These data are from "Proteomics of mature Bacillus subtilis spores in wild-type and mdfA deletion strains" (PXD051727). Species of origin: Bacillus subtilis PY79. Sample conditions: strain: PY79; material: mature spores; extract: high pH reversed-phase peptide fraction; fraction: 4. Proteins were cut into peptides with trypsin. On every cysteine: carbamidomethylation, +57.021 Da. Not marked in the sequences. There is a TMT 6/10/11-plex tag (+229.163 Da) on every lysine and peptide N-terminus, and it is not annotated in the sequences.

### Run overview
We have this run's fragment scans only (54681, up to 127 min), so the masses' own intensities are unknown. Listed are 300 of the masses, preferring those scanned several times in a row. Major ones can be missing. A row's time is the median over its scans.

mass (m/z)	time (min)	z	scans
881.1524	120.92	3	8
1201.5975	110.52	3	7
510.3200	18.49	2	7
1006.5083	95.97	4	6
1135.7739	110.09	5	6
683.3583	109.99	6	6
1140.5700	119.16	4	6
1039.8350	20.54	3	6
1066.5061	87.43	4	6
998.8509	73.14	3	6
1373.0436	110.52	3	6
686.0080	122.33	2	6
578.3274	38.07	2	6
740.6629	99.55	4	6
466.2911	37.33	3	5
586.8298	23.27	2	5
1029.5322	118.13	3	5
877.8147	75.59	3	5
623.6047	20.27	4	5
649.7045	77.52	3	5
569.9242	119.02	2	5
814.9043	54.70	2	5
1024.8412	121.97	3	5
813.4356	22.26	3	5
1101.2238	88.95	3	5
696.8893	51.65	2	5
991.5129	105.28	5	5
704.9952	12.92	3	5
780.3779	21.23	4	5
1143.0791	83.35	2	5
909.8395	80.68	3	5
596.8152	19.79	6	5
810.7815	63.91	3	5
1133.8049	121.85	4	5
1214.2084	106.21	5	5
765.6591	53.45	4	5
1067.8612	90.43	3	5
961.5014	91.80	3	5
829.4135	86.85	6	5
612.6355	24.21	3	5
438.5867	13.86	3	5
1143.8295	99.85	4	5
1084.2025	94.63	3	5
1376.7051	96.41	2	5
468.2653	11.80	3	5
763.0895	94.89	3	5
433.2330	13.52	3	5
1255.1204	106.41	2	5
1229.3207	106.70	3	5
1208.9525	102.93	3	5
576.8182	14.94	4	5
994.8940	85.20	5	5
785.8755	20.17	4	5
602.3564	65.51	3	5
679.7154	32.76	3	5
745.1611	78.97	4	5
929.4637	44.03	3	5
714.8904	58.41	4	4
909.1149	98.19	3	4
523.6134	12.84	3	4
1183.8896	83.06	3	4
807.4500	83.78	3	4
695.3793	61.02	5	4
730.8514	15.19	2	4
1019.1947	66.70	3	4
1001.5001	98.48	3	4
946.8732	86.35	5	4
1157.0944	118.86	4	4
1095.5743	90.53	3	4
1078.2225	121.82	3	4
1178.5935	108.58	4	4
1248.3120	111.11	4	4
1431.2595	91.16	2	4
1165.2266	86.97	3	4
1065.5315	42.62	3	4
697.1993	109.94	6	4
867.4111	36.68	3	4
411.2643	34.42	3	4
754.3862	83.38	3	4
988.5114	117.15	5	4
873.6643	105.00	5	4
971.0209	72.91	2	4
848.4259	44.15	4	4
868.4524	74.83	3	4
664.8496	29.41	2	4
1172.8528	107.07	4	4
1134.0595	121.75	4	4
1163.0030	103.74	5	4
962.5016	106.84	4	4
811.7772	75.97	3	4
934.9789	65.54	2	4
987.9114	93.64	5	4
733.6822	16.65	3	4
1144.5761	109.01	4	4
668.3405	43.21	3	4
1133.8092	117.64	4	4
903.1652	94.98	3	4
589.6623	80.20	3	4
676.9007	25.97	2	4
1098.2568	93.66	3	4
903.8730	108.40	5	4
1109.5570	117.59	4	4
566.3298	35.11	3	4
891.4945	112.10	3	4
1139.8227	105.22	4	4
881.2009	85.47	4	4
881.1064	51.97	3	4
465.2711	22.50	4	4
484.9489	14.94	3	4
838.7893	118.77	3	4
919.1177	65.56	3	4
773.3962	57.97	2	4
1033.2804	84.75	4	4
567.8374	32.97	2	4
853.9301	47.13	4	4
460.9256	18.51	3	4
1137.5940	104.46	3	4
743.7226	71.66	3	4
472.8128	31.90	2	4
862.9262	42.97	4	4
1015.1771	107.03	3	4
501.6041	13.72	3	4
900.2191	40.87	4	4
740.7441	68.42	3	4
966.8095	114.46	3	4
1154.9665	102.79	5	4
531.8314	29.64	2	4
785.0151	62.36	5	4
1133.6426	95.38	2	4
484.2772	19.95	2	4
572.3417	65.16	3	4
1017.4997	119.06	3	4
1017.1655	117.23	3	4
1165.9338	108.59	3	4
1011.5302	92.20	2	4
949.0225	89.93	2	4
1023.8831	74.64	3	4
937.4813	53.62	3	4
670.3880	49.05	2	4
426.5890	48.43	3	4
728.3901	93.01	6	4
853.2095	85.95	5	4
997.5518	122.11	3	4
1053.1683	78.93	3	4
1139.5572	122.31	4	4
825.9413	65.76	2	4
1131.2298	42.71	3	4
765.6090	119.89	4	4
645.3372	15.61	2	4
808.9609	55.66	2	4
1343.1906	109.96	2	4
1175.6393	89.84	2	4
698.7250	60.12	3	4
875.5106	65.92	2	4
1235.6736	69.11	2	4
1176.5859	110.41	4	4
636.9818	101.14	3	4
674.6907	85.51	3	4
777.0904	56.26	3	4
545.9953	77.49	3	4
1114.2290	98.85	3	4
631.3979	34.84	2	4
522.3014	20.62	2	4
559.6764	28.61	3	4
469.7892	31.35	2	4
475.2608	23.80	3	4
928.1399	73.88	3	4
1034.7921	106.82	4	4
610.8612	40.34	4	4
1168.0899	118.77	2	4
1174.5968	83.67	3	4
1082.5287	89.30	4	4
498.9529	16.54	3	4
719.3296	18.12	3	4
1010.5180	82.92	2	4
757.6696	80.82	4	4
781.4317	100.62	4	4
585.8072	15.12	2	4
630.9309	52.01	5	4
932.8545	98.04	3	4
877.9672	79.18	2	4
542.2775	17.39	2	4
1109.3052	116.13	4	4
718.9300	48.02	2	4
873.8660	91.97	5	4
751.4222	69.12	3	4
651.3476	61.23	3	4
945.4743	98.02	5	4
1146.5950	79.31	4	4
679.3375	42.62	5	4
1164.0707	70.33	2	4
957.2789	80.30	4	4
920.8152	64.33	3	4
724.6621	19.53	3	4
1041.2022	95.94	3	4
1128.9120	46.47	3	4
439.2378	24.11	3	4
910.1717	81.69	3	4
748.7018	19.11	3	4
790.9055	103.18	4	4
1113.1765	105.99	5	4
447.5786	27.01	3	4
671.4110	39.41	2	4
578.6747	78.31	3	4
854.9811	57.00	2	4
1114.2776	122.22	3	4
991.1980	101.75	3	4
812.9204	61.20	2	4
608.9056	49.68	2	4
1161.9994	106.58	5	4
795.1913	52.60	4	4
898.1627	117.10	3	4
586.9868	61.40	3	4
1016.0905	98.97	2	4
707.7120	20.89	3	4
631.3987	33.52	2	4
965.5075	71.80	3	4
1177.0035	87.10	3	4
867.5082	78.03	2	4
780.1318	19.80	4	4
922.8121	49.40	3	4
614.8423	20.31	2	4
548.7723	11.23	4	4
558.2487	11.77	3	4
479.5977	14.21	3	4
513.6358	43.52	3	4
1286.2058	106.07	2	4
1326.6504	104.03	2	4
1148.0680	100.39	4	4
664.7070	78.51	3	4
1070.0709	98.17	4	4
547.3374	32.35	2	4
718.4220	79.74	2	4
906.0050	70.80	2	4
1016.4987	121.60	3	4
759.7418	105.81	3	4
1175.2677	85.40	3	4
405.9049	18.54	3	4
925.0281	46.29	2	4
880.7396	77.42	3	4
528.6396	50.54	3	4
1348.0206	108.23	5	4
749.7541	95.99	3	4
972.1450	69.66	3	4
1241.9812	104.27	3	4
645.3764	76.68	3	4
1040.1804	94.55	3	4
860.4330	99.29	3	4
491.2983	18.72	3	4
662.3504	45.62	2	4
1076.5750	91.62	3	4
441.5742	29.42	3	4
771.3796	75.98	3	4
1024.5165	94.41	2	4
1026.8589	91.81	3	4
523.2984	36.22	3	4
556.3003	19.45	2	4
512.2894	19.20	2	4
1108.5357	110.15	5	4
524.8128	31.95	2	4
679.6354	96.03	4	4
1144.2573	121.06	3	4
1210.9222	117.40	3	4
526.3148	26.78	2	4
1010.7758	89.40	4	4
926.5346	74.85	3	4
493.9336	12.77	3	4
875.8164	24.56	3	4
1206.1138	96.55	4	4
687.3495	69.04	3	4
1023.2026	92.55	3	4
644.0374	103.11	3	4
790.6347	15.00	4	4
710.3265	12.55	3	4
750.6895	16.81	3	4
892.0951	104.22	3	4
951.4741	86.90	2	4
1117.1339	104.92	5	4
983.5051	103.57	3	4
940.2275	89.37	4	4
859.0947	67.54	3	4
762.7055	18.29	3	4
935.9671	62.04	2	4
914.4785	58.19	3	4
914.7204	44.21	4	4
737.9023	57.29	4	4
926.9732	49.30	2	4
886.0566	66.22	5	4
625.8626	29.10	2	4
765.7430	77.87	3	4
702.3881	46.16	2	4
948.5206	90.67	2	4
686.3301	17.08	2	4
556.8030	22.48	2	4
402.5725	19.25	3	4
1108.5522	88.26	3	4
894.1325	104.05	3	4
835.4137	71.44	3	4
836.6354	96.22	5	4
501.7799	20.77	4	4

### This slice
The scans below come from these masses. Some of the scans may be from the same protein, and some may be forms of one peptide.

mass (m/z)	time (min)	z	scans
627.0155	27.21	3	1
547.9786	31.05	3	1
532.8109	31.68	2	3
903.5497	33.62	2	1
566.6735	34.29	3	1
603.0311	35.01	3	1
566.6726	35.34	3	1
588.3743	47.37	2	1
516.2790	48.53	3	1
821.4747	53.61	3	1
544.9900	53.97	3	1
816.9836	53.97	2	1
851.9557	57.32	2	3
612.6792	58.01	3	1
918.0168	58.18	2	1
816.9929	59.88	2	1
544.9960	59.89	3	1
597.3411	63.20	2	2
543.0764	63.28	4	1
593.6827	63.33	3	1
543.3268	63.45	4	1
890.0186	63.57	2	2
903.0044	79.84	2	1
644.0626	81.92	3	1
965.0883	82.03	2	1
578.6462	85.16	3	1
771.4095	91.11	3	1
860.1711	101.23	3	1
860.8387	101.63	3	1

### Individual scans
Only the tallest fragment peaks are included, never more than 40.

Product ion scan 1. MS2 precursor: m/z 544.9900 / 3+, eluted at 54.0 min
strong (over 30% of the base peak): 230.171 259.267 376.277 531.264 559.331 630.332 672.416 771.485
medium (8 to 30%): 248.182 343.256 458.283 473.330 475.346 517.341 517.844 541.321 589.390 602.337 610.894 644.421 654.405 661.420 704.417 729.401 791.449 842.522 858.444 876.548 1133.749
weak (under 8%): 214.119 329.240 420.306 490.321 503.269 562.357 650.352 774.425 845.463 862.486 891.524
Candidate peptides:
1) VETLVASDNVK | firm
Source protein: Ribose import binding protein RbsB (rbsB, P36949)
Interpreted peaks: y1 376.277, y2 475.346, y3 589.390, y4 704.417, y5 791.449, y6 862.486, b1 329.240, b2 458.283, b3 559.331, b4 672.416, b5 771.485, b6 842.522, y5-NH3 774.425, y6-NH3 845.463, b3-H2O 541.321, b4-H2O 654.405, a4 644.421, internal NV 214.119, cleaved tag 230.171

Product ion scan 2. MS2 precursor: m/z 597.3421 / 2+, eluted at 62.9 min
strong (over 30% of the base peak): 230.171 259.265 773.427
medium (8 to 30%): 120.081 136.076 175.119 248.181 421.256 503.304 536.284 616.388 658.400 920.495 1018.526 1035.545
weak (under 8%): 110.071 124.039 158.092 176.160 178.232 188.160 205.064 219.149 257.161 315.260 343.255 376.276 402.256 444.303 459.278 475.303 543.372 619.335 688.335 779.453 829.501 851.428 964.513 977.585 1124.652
Candidate peptides:
1) LTVDDFVR | firm
Source protein: ATP-dependent protease ATPase subunit ClpY (clpY, P39778)
Interpreted peaks: y1 175.119, y3 421.256, y4 536.284, y7 851.428, b1 343.255, b2 444.303, b3 543.372, b4 658.400, b5 773.427, b6 920.495, y1-NH3 158.092, y2-NH3 257.161, a1 315.260, immonium F 120.081, cleaved tag 230.171

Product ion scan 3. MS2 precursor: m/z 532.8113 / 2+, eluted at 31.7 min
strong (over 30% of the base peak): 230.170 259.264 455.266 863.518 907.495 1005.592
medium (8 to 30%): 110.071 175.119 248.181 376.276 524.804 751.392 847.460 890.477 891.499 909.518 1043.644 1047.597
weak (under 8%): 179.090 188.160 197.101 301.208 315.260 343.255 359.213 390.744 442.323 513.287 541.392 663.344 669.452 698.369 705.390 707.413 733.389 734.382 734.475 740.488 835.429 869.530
Candidate peptides: no confident match

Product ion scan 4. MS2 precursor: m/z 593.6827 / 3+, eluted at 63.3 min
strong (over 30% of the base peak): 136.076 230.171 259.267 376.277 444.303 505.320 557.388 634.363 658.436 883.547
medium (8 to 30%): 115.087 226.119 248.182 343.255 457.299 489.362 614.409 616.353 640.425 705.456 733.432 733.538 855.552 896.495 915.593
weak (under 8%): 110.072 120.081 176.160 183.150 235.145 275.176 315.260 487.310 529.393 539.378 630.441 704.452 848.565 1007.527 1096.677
Candidate peptides:
1) ITITPQYVEEK | firm
Source protein: ATP-dependent protease ATPase subunit ClpY (clpY, P39778)
Interpreted peaks: y1 376.277, y2 505.320, y3 634.363, y4 733.432, y5 896.495, b1 343.255, b2 444.303, b3 557.388, b4 658.436, b6 883.547, y2-H2O 487.310, y3-H2O 616.353, y6-NH3 1007.527, b3-H2O 539.378, b4-H2O 640.425, a1 315.260, a3 529.393, a4 630.441, a6 855.552, internal PQ 226.119, immonium Y 136.076, cleaved tag 230.171

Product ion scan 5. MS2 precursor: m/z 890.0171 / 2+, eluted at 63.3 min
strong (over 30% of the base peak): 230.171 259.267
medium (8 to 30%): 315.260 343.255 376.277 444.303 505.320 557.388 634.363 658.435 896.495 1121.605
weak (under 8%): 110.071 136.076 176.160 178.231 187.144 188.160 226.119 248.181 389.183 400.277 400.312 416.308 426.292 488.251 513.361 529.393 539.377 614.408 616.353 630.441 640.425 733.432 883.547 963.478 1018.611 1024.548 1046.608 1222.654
Same neutral mass as scan 4, at another charge and at about the same time. The peaks in common include that scan's b3, b4, b6, y1, y2, y3, y4 and y5.
Candidate peptides:
1) ITITPQYVEEK | firm
Source protein: ATP-dependent protease ATPase subunit ClpY (clpY, P39778)
Interpreted peaks: y1 376.277, y2 505.320, y3 634.363, y4 733.432, y5 896.495, y6 1024.548, y7 1121.605, y8 1222.654, b1 343.255, b2 444.303, b3 557.388, b4 658.435, b6 883.547, b7 1046.608, y3-H2O 616.353, b2-H2O 426.292, b3-H2O 539.377, b4-H2O 640.425, a1 315.260, a2 416.308, a3 529.393, a4 630.441, a7 1018.611, internal PQ 226.119, internal PQY 389.183, internal PQYV 488.251, immonium Y 136.076, cleaved tag 230.171

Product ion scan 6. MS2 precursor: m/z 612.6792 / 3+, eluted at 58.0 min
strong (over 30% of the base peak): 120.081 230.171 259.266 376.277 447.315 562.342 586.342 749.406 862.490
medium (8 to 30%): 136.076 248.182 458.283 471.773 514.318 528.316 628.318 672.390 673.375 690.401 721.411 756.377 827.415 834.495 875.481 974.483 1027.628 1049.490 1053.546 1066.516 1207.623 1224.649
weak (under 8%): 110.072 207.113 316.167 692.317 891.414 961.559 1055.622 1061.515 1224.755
Candidate peptides:
1) LDQYIVGQQN(+0.98)AK | firm
Source protein: ATP-dependent protease ATPase subunit ClpY (clpY, P39778)
Interpreted peaks: y1 376.277, y2 447.315, y3 562.342, y4 690.401, y6 875.481, b2 458.283, b3 586.342, b4 749.406, b5 862.490, b6 961.559, y4-H2O 672.390, y4-NH3 673.375, a4 721.411, a5 834.495, immonium Y 136.076, cleaved tag 230.171

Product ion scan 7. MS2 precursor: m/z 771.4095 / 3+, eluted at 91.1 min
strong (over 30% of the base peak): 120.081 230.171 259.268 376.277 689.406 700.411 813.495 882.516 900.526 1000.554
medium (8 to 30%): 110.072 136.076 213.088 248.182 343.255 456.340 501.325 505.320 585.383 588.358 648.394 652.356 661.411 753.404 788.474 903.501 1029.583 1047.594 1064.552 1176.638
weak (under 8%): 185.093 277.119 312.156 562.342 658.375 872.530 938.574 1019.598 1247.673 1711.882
Candidate peptides:
1) LLEDLSFEAPDVTM(+15.99)EK as its M+1 isotope | firm
Source protein: ATP-dependent protease ATPase subunit ClpY (clpY, P39778)
Interpreted peaks: y1 376.277, y2 505.320, y3 652.356, y4 753.404, y7 1064.552, b1 343.255, b2 456.340, b3 585.383, b4 700.411, b5 813.495, b6 900.526, b7 1047.594, b8 1176.638, b9 1247.673, y3-CH4SO 588.358, y4-CH4SO 689.406, y5-CH4SO 788.474, y6-CH4SO 903.501, y7-CH4SO 1000.554, b6-H2O 882.516, b7-H2O 1029.583, a6 872.530, a7 1019.598, internal PD-CO 185.093, internal PD 213.088, internal FE 277.119, internal PDV 312.156, immonium F 120.081, cleaved tag 230.171

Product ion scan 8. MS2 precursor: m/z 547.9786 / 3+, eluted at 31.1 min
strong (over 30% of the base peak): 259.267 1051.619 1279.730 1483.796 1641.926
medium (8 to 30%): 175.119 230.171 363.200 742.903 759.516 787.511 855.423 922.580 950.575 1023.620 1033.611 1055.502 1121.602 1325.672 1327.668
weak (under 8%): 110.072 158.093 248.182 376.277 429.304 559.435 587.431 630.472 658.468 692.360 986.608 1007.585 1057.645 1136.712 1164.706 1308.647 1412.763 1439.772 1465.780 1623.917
Candidate peptides:
1) KAEYTIDTSR | firm
Source protein: Putative DNA-3-methyladenine glycosylase YfjP (yfjP, O31544)
Interpreted peaks: y1 175.119, y3 363.200, y6 692.360, y7 855.423, y9 1055.502, b1 587.431, b2 658.468, b3 787.511, b4 950.575, b5 1051.619, b6 1164.706, b7 1279.730, y1-NH3 158.093, b5-H2O 1033.611, a1 559.435, a2 630.472, a3 759.516, a4 922.580, a5 1023.620, a6 1136.712, p 1641.926, cleaved tag 230.171

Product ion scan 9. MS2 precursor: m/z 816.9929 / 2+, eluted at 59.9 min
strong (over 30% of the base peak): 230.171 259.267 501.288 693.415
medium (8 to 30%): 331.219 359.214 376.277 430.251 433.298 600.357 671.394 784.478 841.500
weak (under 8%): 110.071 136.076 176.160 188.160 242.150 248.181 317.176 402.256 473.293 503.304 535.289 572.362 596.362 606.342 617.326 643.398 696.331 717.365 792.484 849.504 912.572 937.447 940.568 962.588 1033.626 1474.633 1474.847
Candidate peptides:
1) EAAVALGVPYGK | firm
Source protein: Arginine transport system permease protein ArtQ (artQ, P54536)
Interpreted peaks: y1 376.277, y2 433.298, y3 596.362, y4 693.415, y5 792.484, y6 849.504, y7 962.588, y8 1033.626, b1 359.214, b2 430.251, b3 501.288, b4 600.357, b5 671.394, b6 784.478, b7 841.500, b8 940.568, a1 331.219, a2 402.256, a3 473.293, a4 572.362, a5 643.398, a8 912.572, internal AAV 242.150, immonium Y 136.076, cleaved tag 230.171

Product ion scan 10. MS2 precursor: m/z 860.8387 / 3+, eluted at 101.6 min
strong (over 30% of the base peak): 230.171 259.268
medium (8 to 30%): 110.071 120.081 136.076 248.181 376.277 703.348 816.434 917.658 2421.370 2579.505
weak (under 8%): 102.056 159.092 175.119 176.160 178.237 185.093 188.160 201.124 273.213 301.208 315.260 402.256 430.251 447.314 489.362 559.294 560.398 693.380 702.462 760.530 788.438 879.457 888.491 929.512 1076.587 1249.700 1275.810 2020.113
Candidate peptides:
1) AEESGIIFIDEIDKIAK as its M+2 isotope | firm
Source protein: ATP-dependent protease ATPase subunit ClpY (clpY, P39778)
Interpreted peaks: y1 376.277, y2 447.314, y3 560.398, y4 917.658, b1 301.208, b2 430.251, b3 559.294, b5 703.348, b6 816.434, b7 929.512, b8 1076.587, a1 273.213, a2 402.256, a6 788.438, immonium E 102.056, immonium F 120.081, cleaved tag 230.171

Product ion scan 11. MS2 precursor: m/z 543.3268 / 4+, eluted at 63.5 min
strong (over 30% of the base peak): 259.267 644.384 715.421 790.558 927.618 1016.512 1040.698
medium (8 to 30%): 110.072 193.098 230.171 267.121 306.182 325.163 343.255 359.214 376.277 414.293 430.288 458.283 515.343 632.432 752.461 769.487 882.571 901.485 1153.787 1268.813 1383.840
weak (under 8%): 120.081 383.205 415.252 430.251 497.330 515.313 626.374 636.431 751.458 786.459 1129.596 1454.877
Candidate peptides:
1) LATEAADDILHGKK as its M+1 isotope | firm
Source protein: Ribose import binding protein RbsB (rbsB, P36949)
Interpreted peaks: y1 376.277, y3 790.558, y4 927.618, y5 1040.698, y6 1153.787, y7 1268.813, y8 1383.840, y9 1454.877, b1 343.255, b2 414.293, b3 515.343, b4 644.384, b5 715.421, b6 786.459, b7 901.485, b8 1016.512, b9 1129.596, b3-H2O 497.330, b4-H2O 626.374, immonium H 110.072, cleaved tag 230.171

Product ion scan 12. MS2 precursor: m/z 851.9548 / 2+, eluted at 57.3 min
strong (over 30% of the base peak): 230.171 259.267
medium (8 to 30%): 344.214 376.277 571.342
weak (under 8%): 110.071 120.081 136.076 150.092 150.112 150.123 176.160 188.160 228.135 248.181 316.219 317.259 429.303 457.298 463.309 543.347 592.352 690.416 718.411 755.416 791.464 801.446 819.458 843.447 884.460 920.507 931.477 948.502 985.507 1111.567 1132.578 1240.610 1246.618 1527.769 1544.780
Candidate peptides:
1) NLNFTEYESK | firm
Source protein: Uncharacterized protein YrhO (yrhO, O05405)
Interpreted peaks: y1 376.277, y2 463.309, y3 592.352, y4 755.416, y5 884.460, y6 985.507, y7 1132.578, y8 1246.618, b1 344.214, b2 457.298, b3 571.342, b4 718.411, b5 819.458, b6 948.502, b7 1111.567, b8 1240.610, b5-H2O 801.446, b6-NH3 931.477, a1 316.219, a2 429.303, a3 543.347, a4 690.416, a5 791.464, a6 920.507, p-NH3^2 843.447, immonium F 120.081, immonium Y 136.076, cleaved tag 230.171

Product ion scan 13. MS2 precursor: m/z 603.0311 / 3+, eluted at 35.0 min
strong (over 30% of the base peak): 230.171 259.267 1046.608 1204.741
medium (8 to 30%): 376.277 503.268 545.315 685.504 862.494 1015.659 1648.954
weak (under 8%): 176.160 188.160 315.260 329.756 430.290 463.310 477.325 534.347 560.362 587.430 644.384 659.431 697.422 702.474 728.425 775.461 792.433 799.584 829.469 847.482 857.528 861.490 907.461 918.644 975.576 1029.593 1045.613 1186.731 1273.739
Candidate peptides:
1) KVLTN(+0.98)EEASK | good
Source protein: ATP-dependent protease ATPase subunit ClpY (clpY, P39778)
Interpreted peaks: y1 376.277, y2 463.310, y3 534.347, y5 792.433, y6 907.461, b1 587.430, b3 799.584, b5 1015.659, b7 1273.739, cleaved tag 230.171

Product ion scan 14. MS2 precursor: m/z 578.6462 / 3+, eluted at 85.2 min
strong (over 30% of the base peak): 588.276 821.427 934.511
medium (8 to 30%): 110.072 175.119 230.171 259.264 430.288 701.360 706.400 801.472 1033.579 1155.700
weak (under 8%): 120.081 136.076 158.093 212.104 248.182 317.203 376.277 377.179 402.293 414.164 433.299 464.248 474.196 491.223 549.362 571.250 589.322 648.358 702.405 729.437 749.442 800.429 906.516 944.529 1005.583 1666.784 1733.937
Candidate peptides:
1) SIFEDLVIPNSDR | firm
Source protein: tRNA(Ile)-lysidine synthase (tilS, P37563)
Interpreted peaks: y1 175.119, y3 377.179, y4 491.223, y5 588.276, y6 701.360, y7 800.429, b1 317.203, b2 430.288, b4 706.400, b5 821.427, b6 934.511, b7 1033.579, y1-NH3 158.093, y4-NH3 474.196, y5-NH3 571.250, a2 402.293, a3 549.362, a6 906.516, a7 1005.583, p 1733.937, internal PN 212.104, internal PNSD 414.164, immonium F 120.081, cleaved tag 230.171

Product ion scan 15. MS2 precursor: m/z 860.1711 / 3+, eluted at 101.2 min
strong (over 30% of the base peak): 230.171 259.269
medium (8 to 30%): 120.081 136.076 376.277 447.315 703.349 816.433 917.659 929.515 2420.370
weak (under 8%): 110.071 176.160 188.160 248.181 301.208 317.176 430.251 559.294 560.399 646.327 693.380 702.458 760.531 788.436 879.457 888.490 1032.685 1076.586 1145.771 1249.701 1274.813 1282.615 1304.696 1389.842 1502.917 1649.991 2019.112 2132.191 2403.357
Candidate peptides:
1) AEESGIIFIDEIDKIAK | firm
Source protein: ATP-dependent protease ATPase subunit ClpY (clpY, P39778)
Interpreted peaks: y1 376.277, y2 447.315, y3 560.399, y4 917.659, y5 1032.685, y6 1145.771, y7 1274.813, y8 1389.842, y9 1502.917, y10 1649.991, b1 301.208, b2 430.251, b3 559.294, b4 646.327, b5 703.349, b6 816.433, b7 929.515, b8 1076.586, b10 1304.696, b14 2019.112, b15 2132.191, a6 788.436, immonium F 120.081, cleaved tag 230.171

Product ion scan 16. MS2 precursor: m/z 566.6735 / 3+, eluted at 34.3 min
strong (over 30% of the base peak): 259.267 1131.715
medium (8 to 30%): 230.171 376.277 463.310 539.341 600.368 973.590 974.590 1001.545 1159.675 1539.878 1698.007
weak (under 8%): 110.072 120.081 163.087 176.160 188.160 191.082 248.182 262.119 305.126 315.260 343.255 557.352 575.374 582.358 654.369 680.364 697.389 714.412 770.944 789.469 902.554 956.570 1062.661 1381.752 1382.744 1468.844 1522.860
Candidate peptides:
1) TNIKEN(+0.98)YK | tentative
Source protein: Stage V sporulation protein AC (spoVAC, P40868), if the peptide is right
Interpreted peaks: y1 376.277, y2 539.341, y3 654.369, b6 1159.675, p 1698.007, cleaved tag 230.171

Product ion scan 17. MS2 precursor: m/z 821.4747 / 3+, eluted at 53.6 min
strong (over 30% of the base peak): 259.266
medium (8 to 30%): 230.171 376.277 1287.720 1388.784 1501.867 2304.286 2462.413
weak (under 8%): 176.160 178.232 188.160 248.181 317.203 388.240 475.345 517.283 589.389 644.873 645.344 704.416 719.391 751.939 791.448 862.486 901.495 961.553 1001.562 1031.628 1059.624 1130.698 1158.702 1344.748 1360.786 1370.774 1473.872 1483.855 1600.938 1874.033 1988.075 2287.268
Relative to scan 1, the neutral mass is about 829.45 Da heavier. The peaks in common include scan 1's y1, y2, y3, y4, y5 and y6. Shifted by that mass: scan 1's b1 to 1158.702 (b7 here), b3 to 1388.784 (b9 here), b4 to 1501.867 (b10 here), b5 to 1600.938 (b11 here).
Candidate peptides:
1) SAEQGKVETLVASDNVK | firm
Source protein: Ribose import binding protein RbsB (rbsB, P36949)
Interpreted peaks: y1 376.277, y2 475.345, y3 589.389, y4 704.416, y5 791.448, y6 862.486, y7 961.553, b1 317.203, b2 388.240, b3 517.283, b4 645.344, b6 1059.624, b7 1158.702, b9 1388.784, b10 1501.867, b11 1600.938, b14 1874.033, b15 1988.075, b9-H2O 1370.774, b10-H2O 1483.855, a6 1031.628, a7 1130.698, a9 1360.786, a10 1473.872, p 2462.413, cleaved tag 230.171

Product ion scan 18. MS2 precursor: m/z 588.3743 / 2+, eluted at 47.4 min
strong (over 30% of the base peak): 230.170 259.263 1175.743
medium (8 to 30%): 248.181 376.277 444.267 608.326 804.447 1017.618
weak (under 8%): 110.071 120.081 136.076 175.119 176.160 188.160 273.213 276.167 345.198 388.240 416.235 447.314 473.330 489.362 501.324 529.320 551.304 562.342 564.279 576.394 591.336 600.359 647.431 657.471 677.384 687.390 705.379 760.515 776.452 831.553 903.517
Candidate peptides:
1) DALASIK | firm
Source protein: Ribose import binding protein RbsB (rbsB, P36949)
Interpreted peaks: y1 376.277, y2 489.362, y3 576.394, y4 647.431, y5 760.515, y6 831.553, b1 345.198, b2 416.235, b3 529.320, b4 600.359, b5 687.390, a2 388.240, a3 501.324, p 1175.743, cleaved tag 230.170

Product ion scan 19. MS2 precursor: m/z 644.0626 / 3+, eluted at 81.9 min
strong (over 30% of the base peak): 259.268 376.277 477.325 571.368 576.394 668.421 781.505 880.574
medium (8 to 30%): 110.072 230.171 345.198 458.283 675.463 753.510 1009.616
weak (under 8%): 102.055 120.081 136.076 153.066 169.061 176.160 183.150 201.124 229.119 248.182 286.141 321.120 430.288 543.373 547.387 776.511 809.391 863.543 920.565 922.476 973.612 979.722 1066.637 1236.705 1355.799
Candidate peptides:
1) DILPIVEGSTVVTK as its M+1 isotope | firm
Source protein: ATP-dependent protease ATPase subunit ClpY (clpY, P39778)
Interpreted peaks: y1 376.277, y2 477.325, y3 576.394, y4 675.463, y5 776.511, y6 863.543, y7 920.565, b1 345.198, b2 458.283, b3 571.368, b4 668.421, b5 781.505, b6 880.574, b7 1009.616, b8 1066.637, b10-H2O 1236.705, a2 430.288, a3 543.373, a5 753.510, internal TV 201.124, internal VE 229.119, internal VEG 286.141, immonium E 102.055, cleaved tag 230.171

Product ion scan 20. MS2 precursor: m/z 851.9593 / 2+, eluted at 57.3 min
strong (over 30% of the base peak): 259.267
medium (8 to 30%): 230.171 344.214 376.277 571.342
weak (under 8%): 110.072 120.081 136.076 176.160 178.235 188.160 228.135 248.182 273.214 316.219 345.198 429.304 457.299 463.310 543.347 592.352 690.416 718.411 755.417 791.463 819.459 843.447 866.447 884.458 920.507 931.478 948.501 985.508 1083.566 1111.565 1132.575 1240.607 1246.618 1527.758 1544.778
Same precursor as scan 12 and at about the same time. Shared peaks include scan 12's y1, y2, y3, y4, y5, y6, y7 and y8.
Candidate peptides:
1) NLNFTEYESK | firm
Source protein: Uncharacterized protein YrhO (yrhO, O05405)
Interpreted peaks: y1 376.277, y2 463.310, y3 592.352, y4 755.417, y5 884.458, y6 985.508, y7 1132.575, y8 1246.618, b1 344.214, b2 457.299, b3 571.342, b4 718.411, b5 819.459, b6 948.501, b7 1111.565, b8 1240.607, y5-H2O 866.447, b6-NH3 931.478, a1 316.219, a2 429.304, a3 543.347, a4 690.416, a5 791.463, a6 920.507, a7 1083.566, p-NH3^2 843.447, immonium F 120.081, immonium Y 136.076, cleaved tag 230.171

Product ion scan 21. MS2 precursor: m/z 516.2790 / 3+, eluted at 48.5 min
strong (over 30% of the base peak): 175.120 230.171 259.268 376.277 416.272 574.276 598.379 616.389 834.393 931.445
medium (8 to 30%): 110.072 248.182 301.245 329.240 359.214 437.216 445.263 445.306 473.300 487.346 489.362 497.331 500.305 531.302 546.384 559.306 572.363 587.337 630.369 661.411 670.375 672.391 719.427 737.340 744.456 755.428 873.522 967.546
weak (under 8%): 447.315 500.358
Candidate peptides:
1) VSVTPPYHFDR | firm
Source protein: Putative DNA-3-methyladenine glycosylase YfjP (yfjP, O31544)
Interpreted peaks: y1 175.120, y3 437.216, y4 574.276, y5 737.340, y6 834.393, y7 931.445, b1 329.240, b2 416.272, b4 616.389, b3-H2O 497.331, b4-H2O 598.379, a1 301.245, a3 487.346, immonium H 110.072, cleaved tag 230.171

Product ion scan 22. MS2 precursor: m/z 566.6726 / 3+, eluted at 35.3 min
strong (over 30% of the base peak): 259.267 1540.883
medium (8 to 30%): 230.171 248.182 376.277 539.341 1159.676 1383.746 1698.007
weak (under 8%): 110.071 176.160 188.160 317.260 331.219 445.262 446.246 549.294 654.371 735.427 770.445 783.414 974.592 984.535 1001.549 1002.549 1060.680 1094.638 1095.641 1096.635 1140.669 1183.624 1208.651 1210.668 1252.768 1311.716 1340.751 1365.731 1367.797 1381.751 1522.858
Candidate peptides:
1) TNIKEN(+0.98)YK | good
Source protein: Stage V sporulation protein AC (spoVAC, P40868)
Interpreted peaks: y1 376.277, y2 539.341, y3 654.371, y4 783.414, y5 1140.669, y7 1367.797, b1 331.219, b2 445.262, b6 1159.676, p 1698.007, cleaved tag 230.171

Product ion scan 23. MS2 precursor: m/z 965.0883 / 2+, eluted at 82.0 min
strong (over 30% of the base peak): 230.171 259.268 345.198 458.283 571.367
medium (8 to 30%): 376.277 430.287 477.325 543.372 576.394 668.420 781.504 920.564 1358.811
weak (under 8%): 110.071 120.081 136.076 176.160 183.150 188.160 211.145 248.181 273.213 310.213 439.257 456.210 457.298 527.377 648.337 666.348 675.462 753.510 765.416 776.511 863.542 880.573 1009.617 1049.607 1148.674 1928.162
Candidate peptides:
1) DILPIVEGSTVVTK | firm
Source protein: ATP-dependent protease ATPase subunit ClpY (clpY, P39778)
Interpreted peaks: y1 376.277, y2 477.325, y3 576.394, y4 675.462, y5 776.511, y6 863.542, y7 920.564, y8 1049.607, y9 1148.674, y11 1358.811, b1 345.198, b2 458.283, b3 571.367, b4 668.420, b5 781.504, b6 880.573, b7 1009.617, a2 430.287, a3 543.372, a5 753.510, internal LP-CO 183.150, internal LP 211.145, internal PIV 310.213, internal PIVE 439.257, cleaved tag 230.171

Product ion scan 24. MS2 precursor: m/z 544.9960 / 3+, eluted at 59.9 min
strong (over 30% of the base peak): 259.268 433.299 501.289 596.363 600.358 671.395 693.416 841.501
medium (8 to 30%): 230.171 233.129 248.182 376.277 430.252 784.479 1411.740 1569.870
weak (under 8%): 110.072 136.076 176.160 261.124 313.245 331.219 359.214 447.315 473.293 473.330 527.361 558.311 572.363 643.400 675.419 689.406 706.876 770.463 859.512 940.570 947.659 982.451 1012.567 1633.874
The same neutral mass as scan 9, at another charge and at about the same time. The peaks in common include scan 9's b5, b6, b7, b8, y1, y2, y3 and y4.
Candidate peptides:
1) EAAVALGVPYGK | firm
Source protein: Arginine transport system permease protein ArtQ (artQ, P54536)
Interpreted peaks: y1 376.277, y2 433.299, y3 596.363, y4 693.416, b1 359.214, b2 430.252, b3 501.289, b4 600.358, b5 671.395, b6 784.479, b7 841.501, b8 940.570, a1 331.219, a3 473.293, a4 572.363, a5 643.400, internal PY-CO 233.129, internal PY 261.124, immonium Y 136.076, cleaved tag 230.171

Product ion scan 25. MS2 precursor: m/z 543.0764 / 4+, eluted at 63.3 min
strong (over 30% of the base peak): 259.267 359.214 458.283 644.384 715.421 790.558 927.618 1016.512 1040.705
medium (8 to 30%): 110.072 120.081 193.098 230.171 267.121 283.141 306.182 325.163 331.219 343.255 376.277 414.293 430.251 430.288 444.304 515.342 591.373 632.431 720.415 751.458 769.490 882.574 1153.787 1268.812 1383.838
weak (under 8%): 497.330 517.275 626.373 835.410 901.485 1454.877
Candidate peptides:
1) LATEAADDILHGKK | firm
Source protein: Ribose import binding protein RbsB (rbsB, P36949)
Interpreted peaks: y1 376.277, y3 790.558, y4 927.618, y5 1040.705, y6 1153.787, y7 1268.812, y8 1383.838, y9 1454.877, b1 343.255, b2 414.293, b3 515.342, b4 644.384, b5 715.421, b7 901.485, b8 1016.512, b3-H2O 497.330, b4-H2O 626.373, immonium H 110.072, cleaved tag 230.171

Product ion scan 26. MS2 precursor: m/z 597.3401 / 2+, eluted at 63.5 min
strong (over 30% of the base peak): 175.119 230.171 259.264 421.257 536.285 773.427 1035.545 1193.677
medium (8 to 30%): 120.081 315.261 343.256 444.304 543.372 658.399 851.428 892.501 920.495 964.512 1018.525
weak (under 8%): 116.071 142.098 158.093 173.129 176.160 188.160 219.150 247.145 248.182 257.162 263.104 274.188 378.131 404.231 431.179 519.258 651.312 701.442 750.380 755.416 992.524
The same precursor as scan 2. The peaks in common include scan 2's b3, b4, b5, b6, y1, y3, y4 and y7.
Candidate peptides:
1) LTVDDFVR | firm
Source protein: ATP-dependent protease ATPase subunit ClpY (clpY, P39778)
Interpreted peaks: y1 175.119, y2 274.188, y3 421.257, y4 536.285, y5 651.312, y6 750.380, y7 851.428, b1 343.256, b2 444.304, b3 543.372, b4 658.399, b5 773.427, b6 920.495, y1-NH3 158.093, y2-NH3 257.162, y3-NH3 404.231, y4-NH3 519.258, b5-H2O 755.416, a1 315.261, a6 892.501, p 1193.677, internal FV-CO 219.150, internal FV 247.145, internal DF 263.104, internal DDF 378.131, internal TVDD 431.179, immonium F 120.081, cleaved tag 230.171

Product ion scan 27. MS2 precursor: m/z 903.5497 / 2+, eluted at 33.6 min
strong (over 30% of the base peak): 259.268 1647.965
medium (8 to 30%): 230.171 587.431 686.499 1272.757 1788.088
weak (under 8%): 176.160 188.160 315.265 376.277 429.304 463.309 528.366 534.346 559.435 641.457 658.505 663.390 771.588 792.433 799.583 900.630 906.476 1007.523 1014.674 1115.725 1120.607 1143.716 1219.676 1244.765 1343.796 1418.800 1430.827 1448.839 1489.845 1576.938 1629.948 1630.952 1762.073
Relative to scan 13, this peptide measures about 0.99 Da lighter. Recurring here: that scan's b1, b3, y1, y2, y3 and y5. Shifted by that mass: scan 13's b5 to 1014.674, b7 to 1272.757, y6 to 906.476.
Candidate peptides:
1) KVLTNEEASK | firm
Source protein: ATP-dependent protease ATPase subunit ClpY (clpY, P39778)
Interpreted peaks: y1 376.277, y2 463.309, y3 534.346, y4 663.390, y5 792.433, y6 906.476, y7 1007.523, y8 1120.607, y9 1219.676, b1 587.431, b2 686.499, b3 799.583, b4 900.630, b5 1014.674, b6 1143.716, b7 1272.757, b8 1343.796, b9 1430.827, a1 559.435, a2 658.505, a3 771.588, a6 1115.725, a7 1244.765, cleaved tag 230.171

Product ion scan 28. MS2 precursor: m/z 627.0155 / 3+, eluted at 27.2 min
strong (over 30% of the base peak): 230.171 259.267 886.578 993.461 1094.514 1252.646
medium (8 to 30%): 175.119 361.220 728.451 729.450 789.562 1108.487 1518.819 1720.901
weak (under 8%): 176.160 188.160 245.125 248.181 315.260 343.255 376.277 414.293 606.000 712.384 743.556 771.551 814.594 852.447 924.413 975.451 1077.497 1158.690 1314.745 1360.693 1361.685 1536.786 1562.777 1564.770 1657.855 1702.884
Candidate peptides:
1) IAKN(+0.98)GGASSSADVSR | firm
Source protein: ATP-dependent protease ATPase subunit ClpY (clpY, P39778)
Interpreted peaks: y1 175.119, y3 361.220, y11 993.461, y12 1108.487, y14 1536.786, b1 343.255, b2 414.293, b3 771.551, b4 886.578, b8 1158.690, b12 1518.819, y2-NH3 245.125, y11-H2O 975.451, b10-H2O 1314.745, a1 315.260, a3 743.556, cleaved tag 230.171

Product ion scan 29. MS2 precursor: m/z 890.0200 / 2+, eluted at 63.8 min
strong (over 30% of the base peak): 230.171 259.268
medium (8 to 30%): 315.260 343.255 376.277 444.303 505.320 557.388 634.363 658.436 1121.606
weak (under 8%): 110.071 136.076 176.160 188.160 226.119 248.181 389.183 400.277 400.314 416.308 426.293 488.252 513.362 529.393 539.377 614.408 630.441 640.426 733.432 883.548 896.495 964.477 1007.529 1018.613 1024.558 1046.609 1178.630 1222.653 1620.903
The same neutral mass as scan 4, in a different charge state. The peaks in common include that scan's b3, b4, b6, y1, y2, y3, y4 and y5.
Candidate peptides:
1) ITITPQYVEEK | firm
Source protein: ATP-dependent protease ATPase subunit ClpY (clpY, P39778)
Interpreted peaks: y1 376.277, y2 505.320, y3 634.363, y4 733.432, y5 896.495, y6 1024.558, y7 1121.606, y8 1222.653, b1 343.255, b2 444.303, b3 557.388, b4 658.436, b6 883.548, b7 1046.609, y6-NH3 1007.529, b2-H2O 426.293, b3-H2O 539.377, b4-H2O 640.426, a1 315.260, a2 416.308, a3 529.393, a4 630.441, a7 1018.613, internal PQ 226.119, internal PQY 389.183, internal PQYV 488.252, immonium Y 136.076, cleaved tag 230.171

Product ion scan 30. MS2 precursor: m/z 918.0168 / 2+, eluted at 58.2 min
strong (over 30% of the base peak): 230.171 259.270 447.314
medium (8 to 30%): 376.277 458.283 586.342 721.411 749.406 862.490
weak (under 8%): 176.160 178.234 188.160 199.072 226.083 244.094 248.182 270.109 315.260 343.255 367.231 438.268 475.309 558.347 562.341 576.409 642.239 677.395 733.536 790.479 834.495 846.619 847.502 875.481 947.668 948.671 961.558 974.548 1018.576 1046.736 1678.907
Against scan 6, the neutral mass is about 1.00 Da lighter. Recurring here: that scan's b2, b3, b4, b5, b6, y1 and y2.
Candidate peptides:
1) LDQYIVGQQNAK | good
Source protein: ATP-dependent protease ATPase subunit ClpY (clpY, P39778)
Interpreted peaks: y1 376.277, y2 447.314, b1 343.255, b2 458.283, b3 586.342, b4 749.406, b5 862.490, b6 961.558, b7 1018.576, a1 315.260, a3 558.347, a4 721.411, a5 834.495, cleaved tag 230.171

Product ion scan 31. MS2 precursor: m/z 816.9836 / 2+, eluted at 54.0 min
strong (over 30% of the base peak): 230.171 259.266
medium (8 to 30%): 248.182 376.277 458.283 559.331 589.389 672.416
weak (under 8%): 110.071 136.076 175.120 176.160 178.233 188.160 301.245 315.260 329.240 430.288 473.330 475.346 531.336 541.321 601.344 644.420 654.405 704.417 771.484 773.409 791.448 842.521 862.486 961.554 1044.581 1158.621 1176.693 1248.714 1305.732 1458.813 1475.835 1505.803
Same neutral mass as scan 1, at another charge and at about the same time. Recurring here: scan 1's b5, b6, y1, y2, y3, y4, y5 and y6.
Candidate peptides:
1) VETLVASDNVK | firm
Source protein: Ribose import binding protein RbsB (rbsB, P36949)
Interpreted peaks: y1 376.277, y2 475.346, y3 589.389, y4 704.417, y5 791.448, y6 862.486, y7 961.554, b1 329.240, b2 458.283, b3 559.331, b4 672.416, b5 771.484, b6 842.521, b8 1044.581, b9 1158.621, b3-H2O 541.321, b4-H2O 654.405, a1 301.245, a2 430.288, a3 531.336, a4 644.420, cleaved tag 230.171

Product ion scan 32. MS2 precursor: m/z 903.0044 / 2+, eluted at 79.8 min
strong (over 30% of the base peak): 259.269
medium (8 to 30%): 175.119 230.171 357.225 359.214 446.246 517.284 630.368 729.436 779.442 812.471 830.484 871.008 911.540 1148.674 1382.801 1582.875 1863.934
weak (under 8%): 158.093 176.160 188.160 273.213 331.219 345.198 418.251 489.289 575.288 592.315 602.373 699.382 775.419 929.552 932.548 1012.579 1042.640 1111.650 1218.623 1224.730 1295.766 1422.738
Candidate peptides:
1) ESAIVTVIGLGDVM(+15.99)R | firm
Source protein: Arginine transport system permease protein ArtQ (artQ, P54536)
Interpreted peaks: y1 175.119, b1 359.214, b2 446.246, b3 517.284, b4 630.368, b5 729.436, b6 830.484, b7 929.552, b8 1042.640, y1-NH3 158.093, y3-CH4SO 357.225, y7-CH4SO 699.382, y10-CH4SO 1012.579, y11-CH4SO 1111.650, y12-CH4SO 1224.730, y13-CH4SO 1295.766, y14-CH4SO 1382.801, b6-H2O 812.471, b7-H2O 911.540, a1 331.219, a2 418.251, a3 489.289, a4 602.373, p-CH4SO^2 871.008, cleaved tag 230.171

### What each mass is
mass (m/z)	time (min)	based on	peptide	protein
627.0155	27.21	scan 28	IAKN(+0.98)GGASSSADVSR	clpY
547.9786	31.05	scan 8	KAEYTIDTSR	yfjP
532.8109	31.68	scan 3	no label	-
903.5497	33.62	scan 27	KVLTNEEASK	clpY
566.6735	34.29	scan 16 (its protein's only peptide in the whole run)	TNIKEN(+0.98)YK (uncertain)	spoVAC, if the peptide is right (rests on one peptide)
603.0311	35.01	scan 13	KVLTN(+0.98)EEASK	clpY
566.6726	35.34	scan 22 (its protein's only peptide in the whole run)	TNIKEN(+0.98)YK	spoVAC (rests on one peptide)
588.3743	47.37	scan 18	DALASIK	rbsB
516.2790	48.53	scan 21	VSVTPPYHFDR	yfjP
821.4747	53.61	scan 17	SAEQGKVETLVASDNVK	rbsB
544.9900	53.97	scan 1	VETLVASDNVK	rbsB
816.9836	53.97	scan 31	VETLVASDNVK	rbsB
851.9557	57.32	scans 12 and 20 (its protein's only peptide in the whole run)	NLNFTEYESK	yrhO (rests on one peptide)
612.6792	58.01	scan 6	LDQYIVGQQN(+0.98)AK	clpY
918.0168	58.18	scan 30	LDQYIVGQQNAK	clpY
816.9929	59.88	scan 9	EAAVALGVPYGK	artQ
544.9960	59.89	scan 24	EAAVALGVPYGK	artQ
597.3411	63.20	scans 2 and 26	LTVDDFVR	clpY
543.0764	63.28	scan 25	LATEAADDILHGKK	rbsB
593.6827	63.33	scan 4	ITITPQYVEEK	clpY
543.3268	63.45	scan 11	LATEAADDILHGKK as its M+1 isotope	rbsB
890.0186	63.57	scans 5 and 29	ITITPQYVEEK	clpY
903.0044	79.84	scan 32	ESAIVTVIGLGDVM(+15.99)R	artQ
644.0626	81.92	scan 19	DILPIVEGSTVVTK as its M+1 isotope	clpY
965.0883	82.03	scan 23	DILPIVEGSTVVTK	clpY
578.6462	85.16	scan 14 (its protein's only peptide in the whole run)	SIFEDLVIPNSDR	tilS (rests on one peptide)
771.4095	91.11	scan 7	LLEDLSFEAPDVTM(+15.99)EK as its M+1 isotope	clpY
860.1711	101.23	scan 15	AEESGIIFIDEIDKIAK	clpY
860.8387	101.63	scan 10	AEESGIIFIDEIDKIAK as its M+2 isotope	clpY

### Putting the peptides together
- Scans 1, 11, 17, 18, 25 and 31: 4 peptides of Ribose import binding protein RbsB (rbsB, P36949). These scans cover residues 127-143, 253-259 and 277-290 of its 305 residues.
- Scans 2, 4, 5, 6, 7, 10, 13, 15, 19, 23, 26, 27, 28, 29 and 30: 8 peptides of ATP-dependent protease ATPase subunit ClpY (clpY, P39778). These scans cover residues 15-26, 246-255, 270-298, 304-317, 359-366 and 426-452 of its 467 residues.
- Scans 8 and 21: 2 peptides of Putative DNA-3-methyladenine glycosylase YfjP (yfjP, O31544). These scans cover residues 6-16 and 180-189 of its 287 residues.
- Scans 9, 24 and 32: 2 peptides of Arginine transport system permease protein ArtQ (artQ, P54536). These scans cover residues 121-132 and 160-174 of its 219 residues.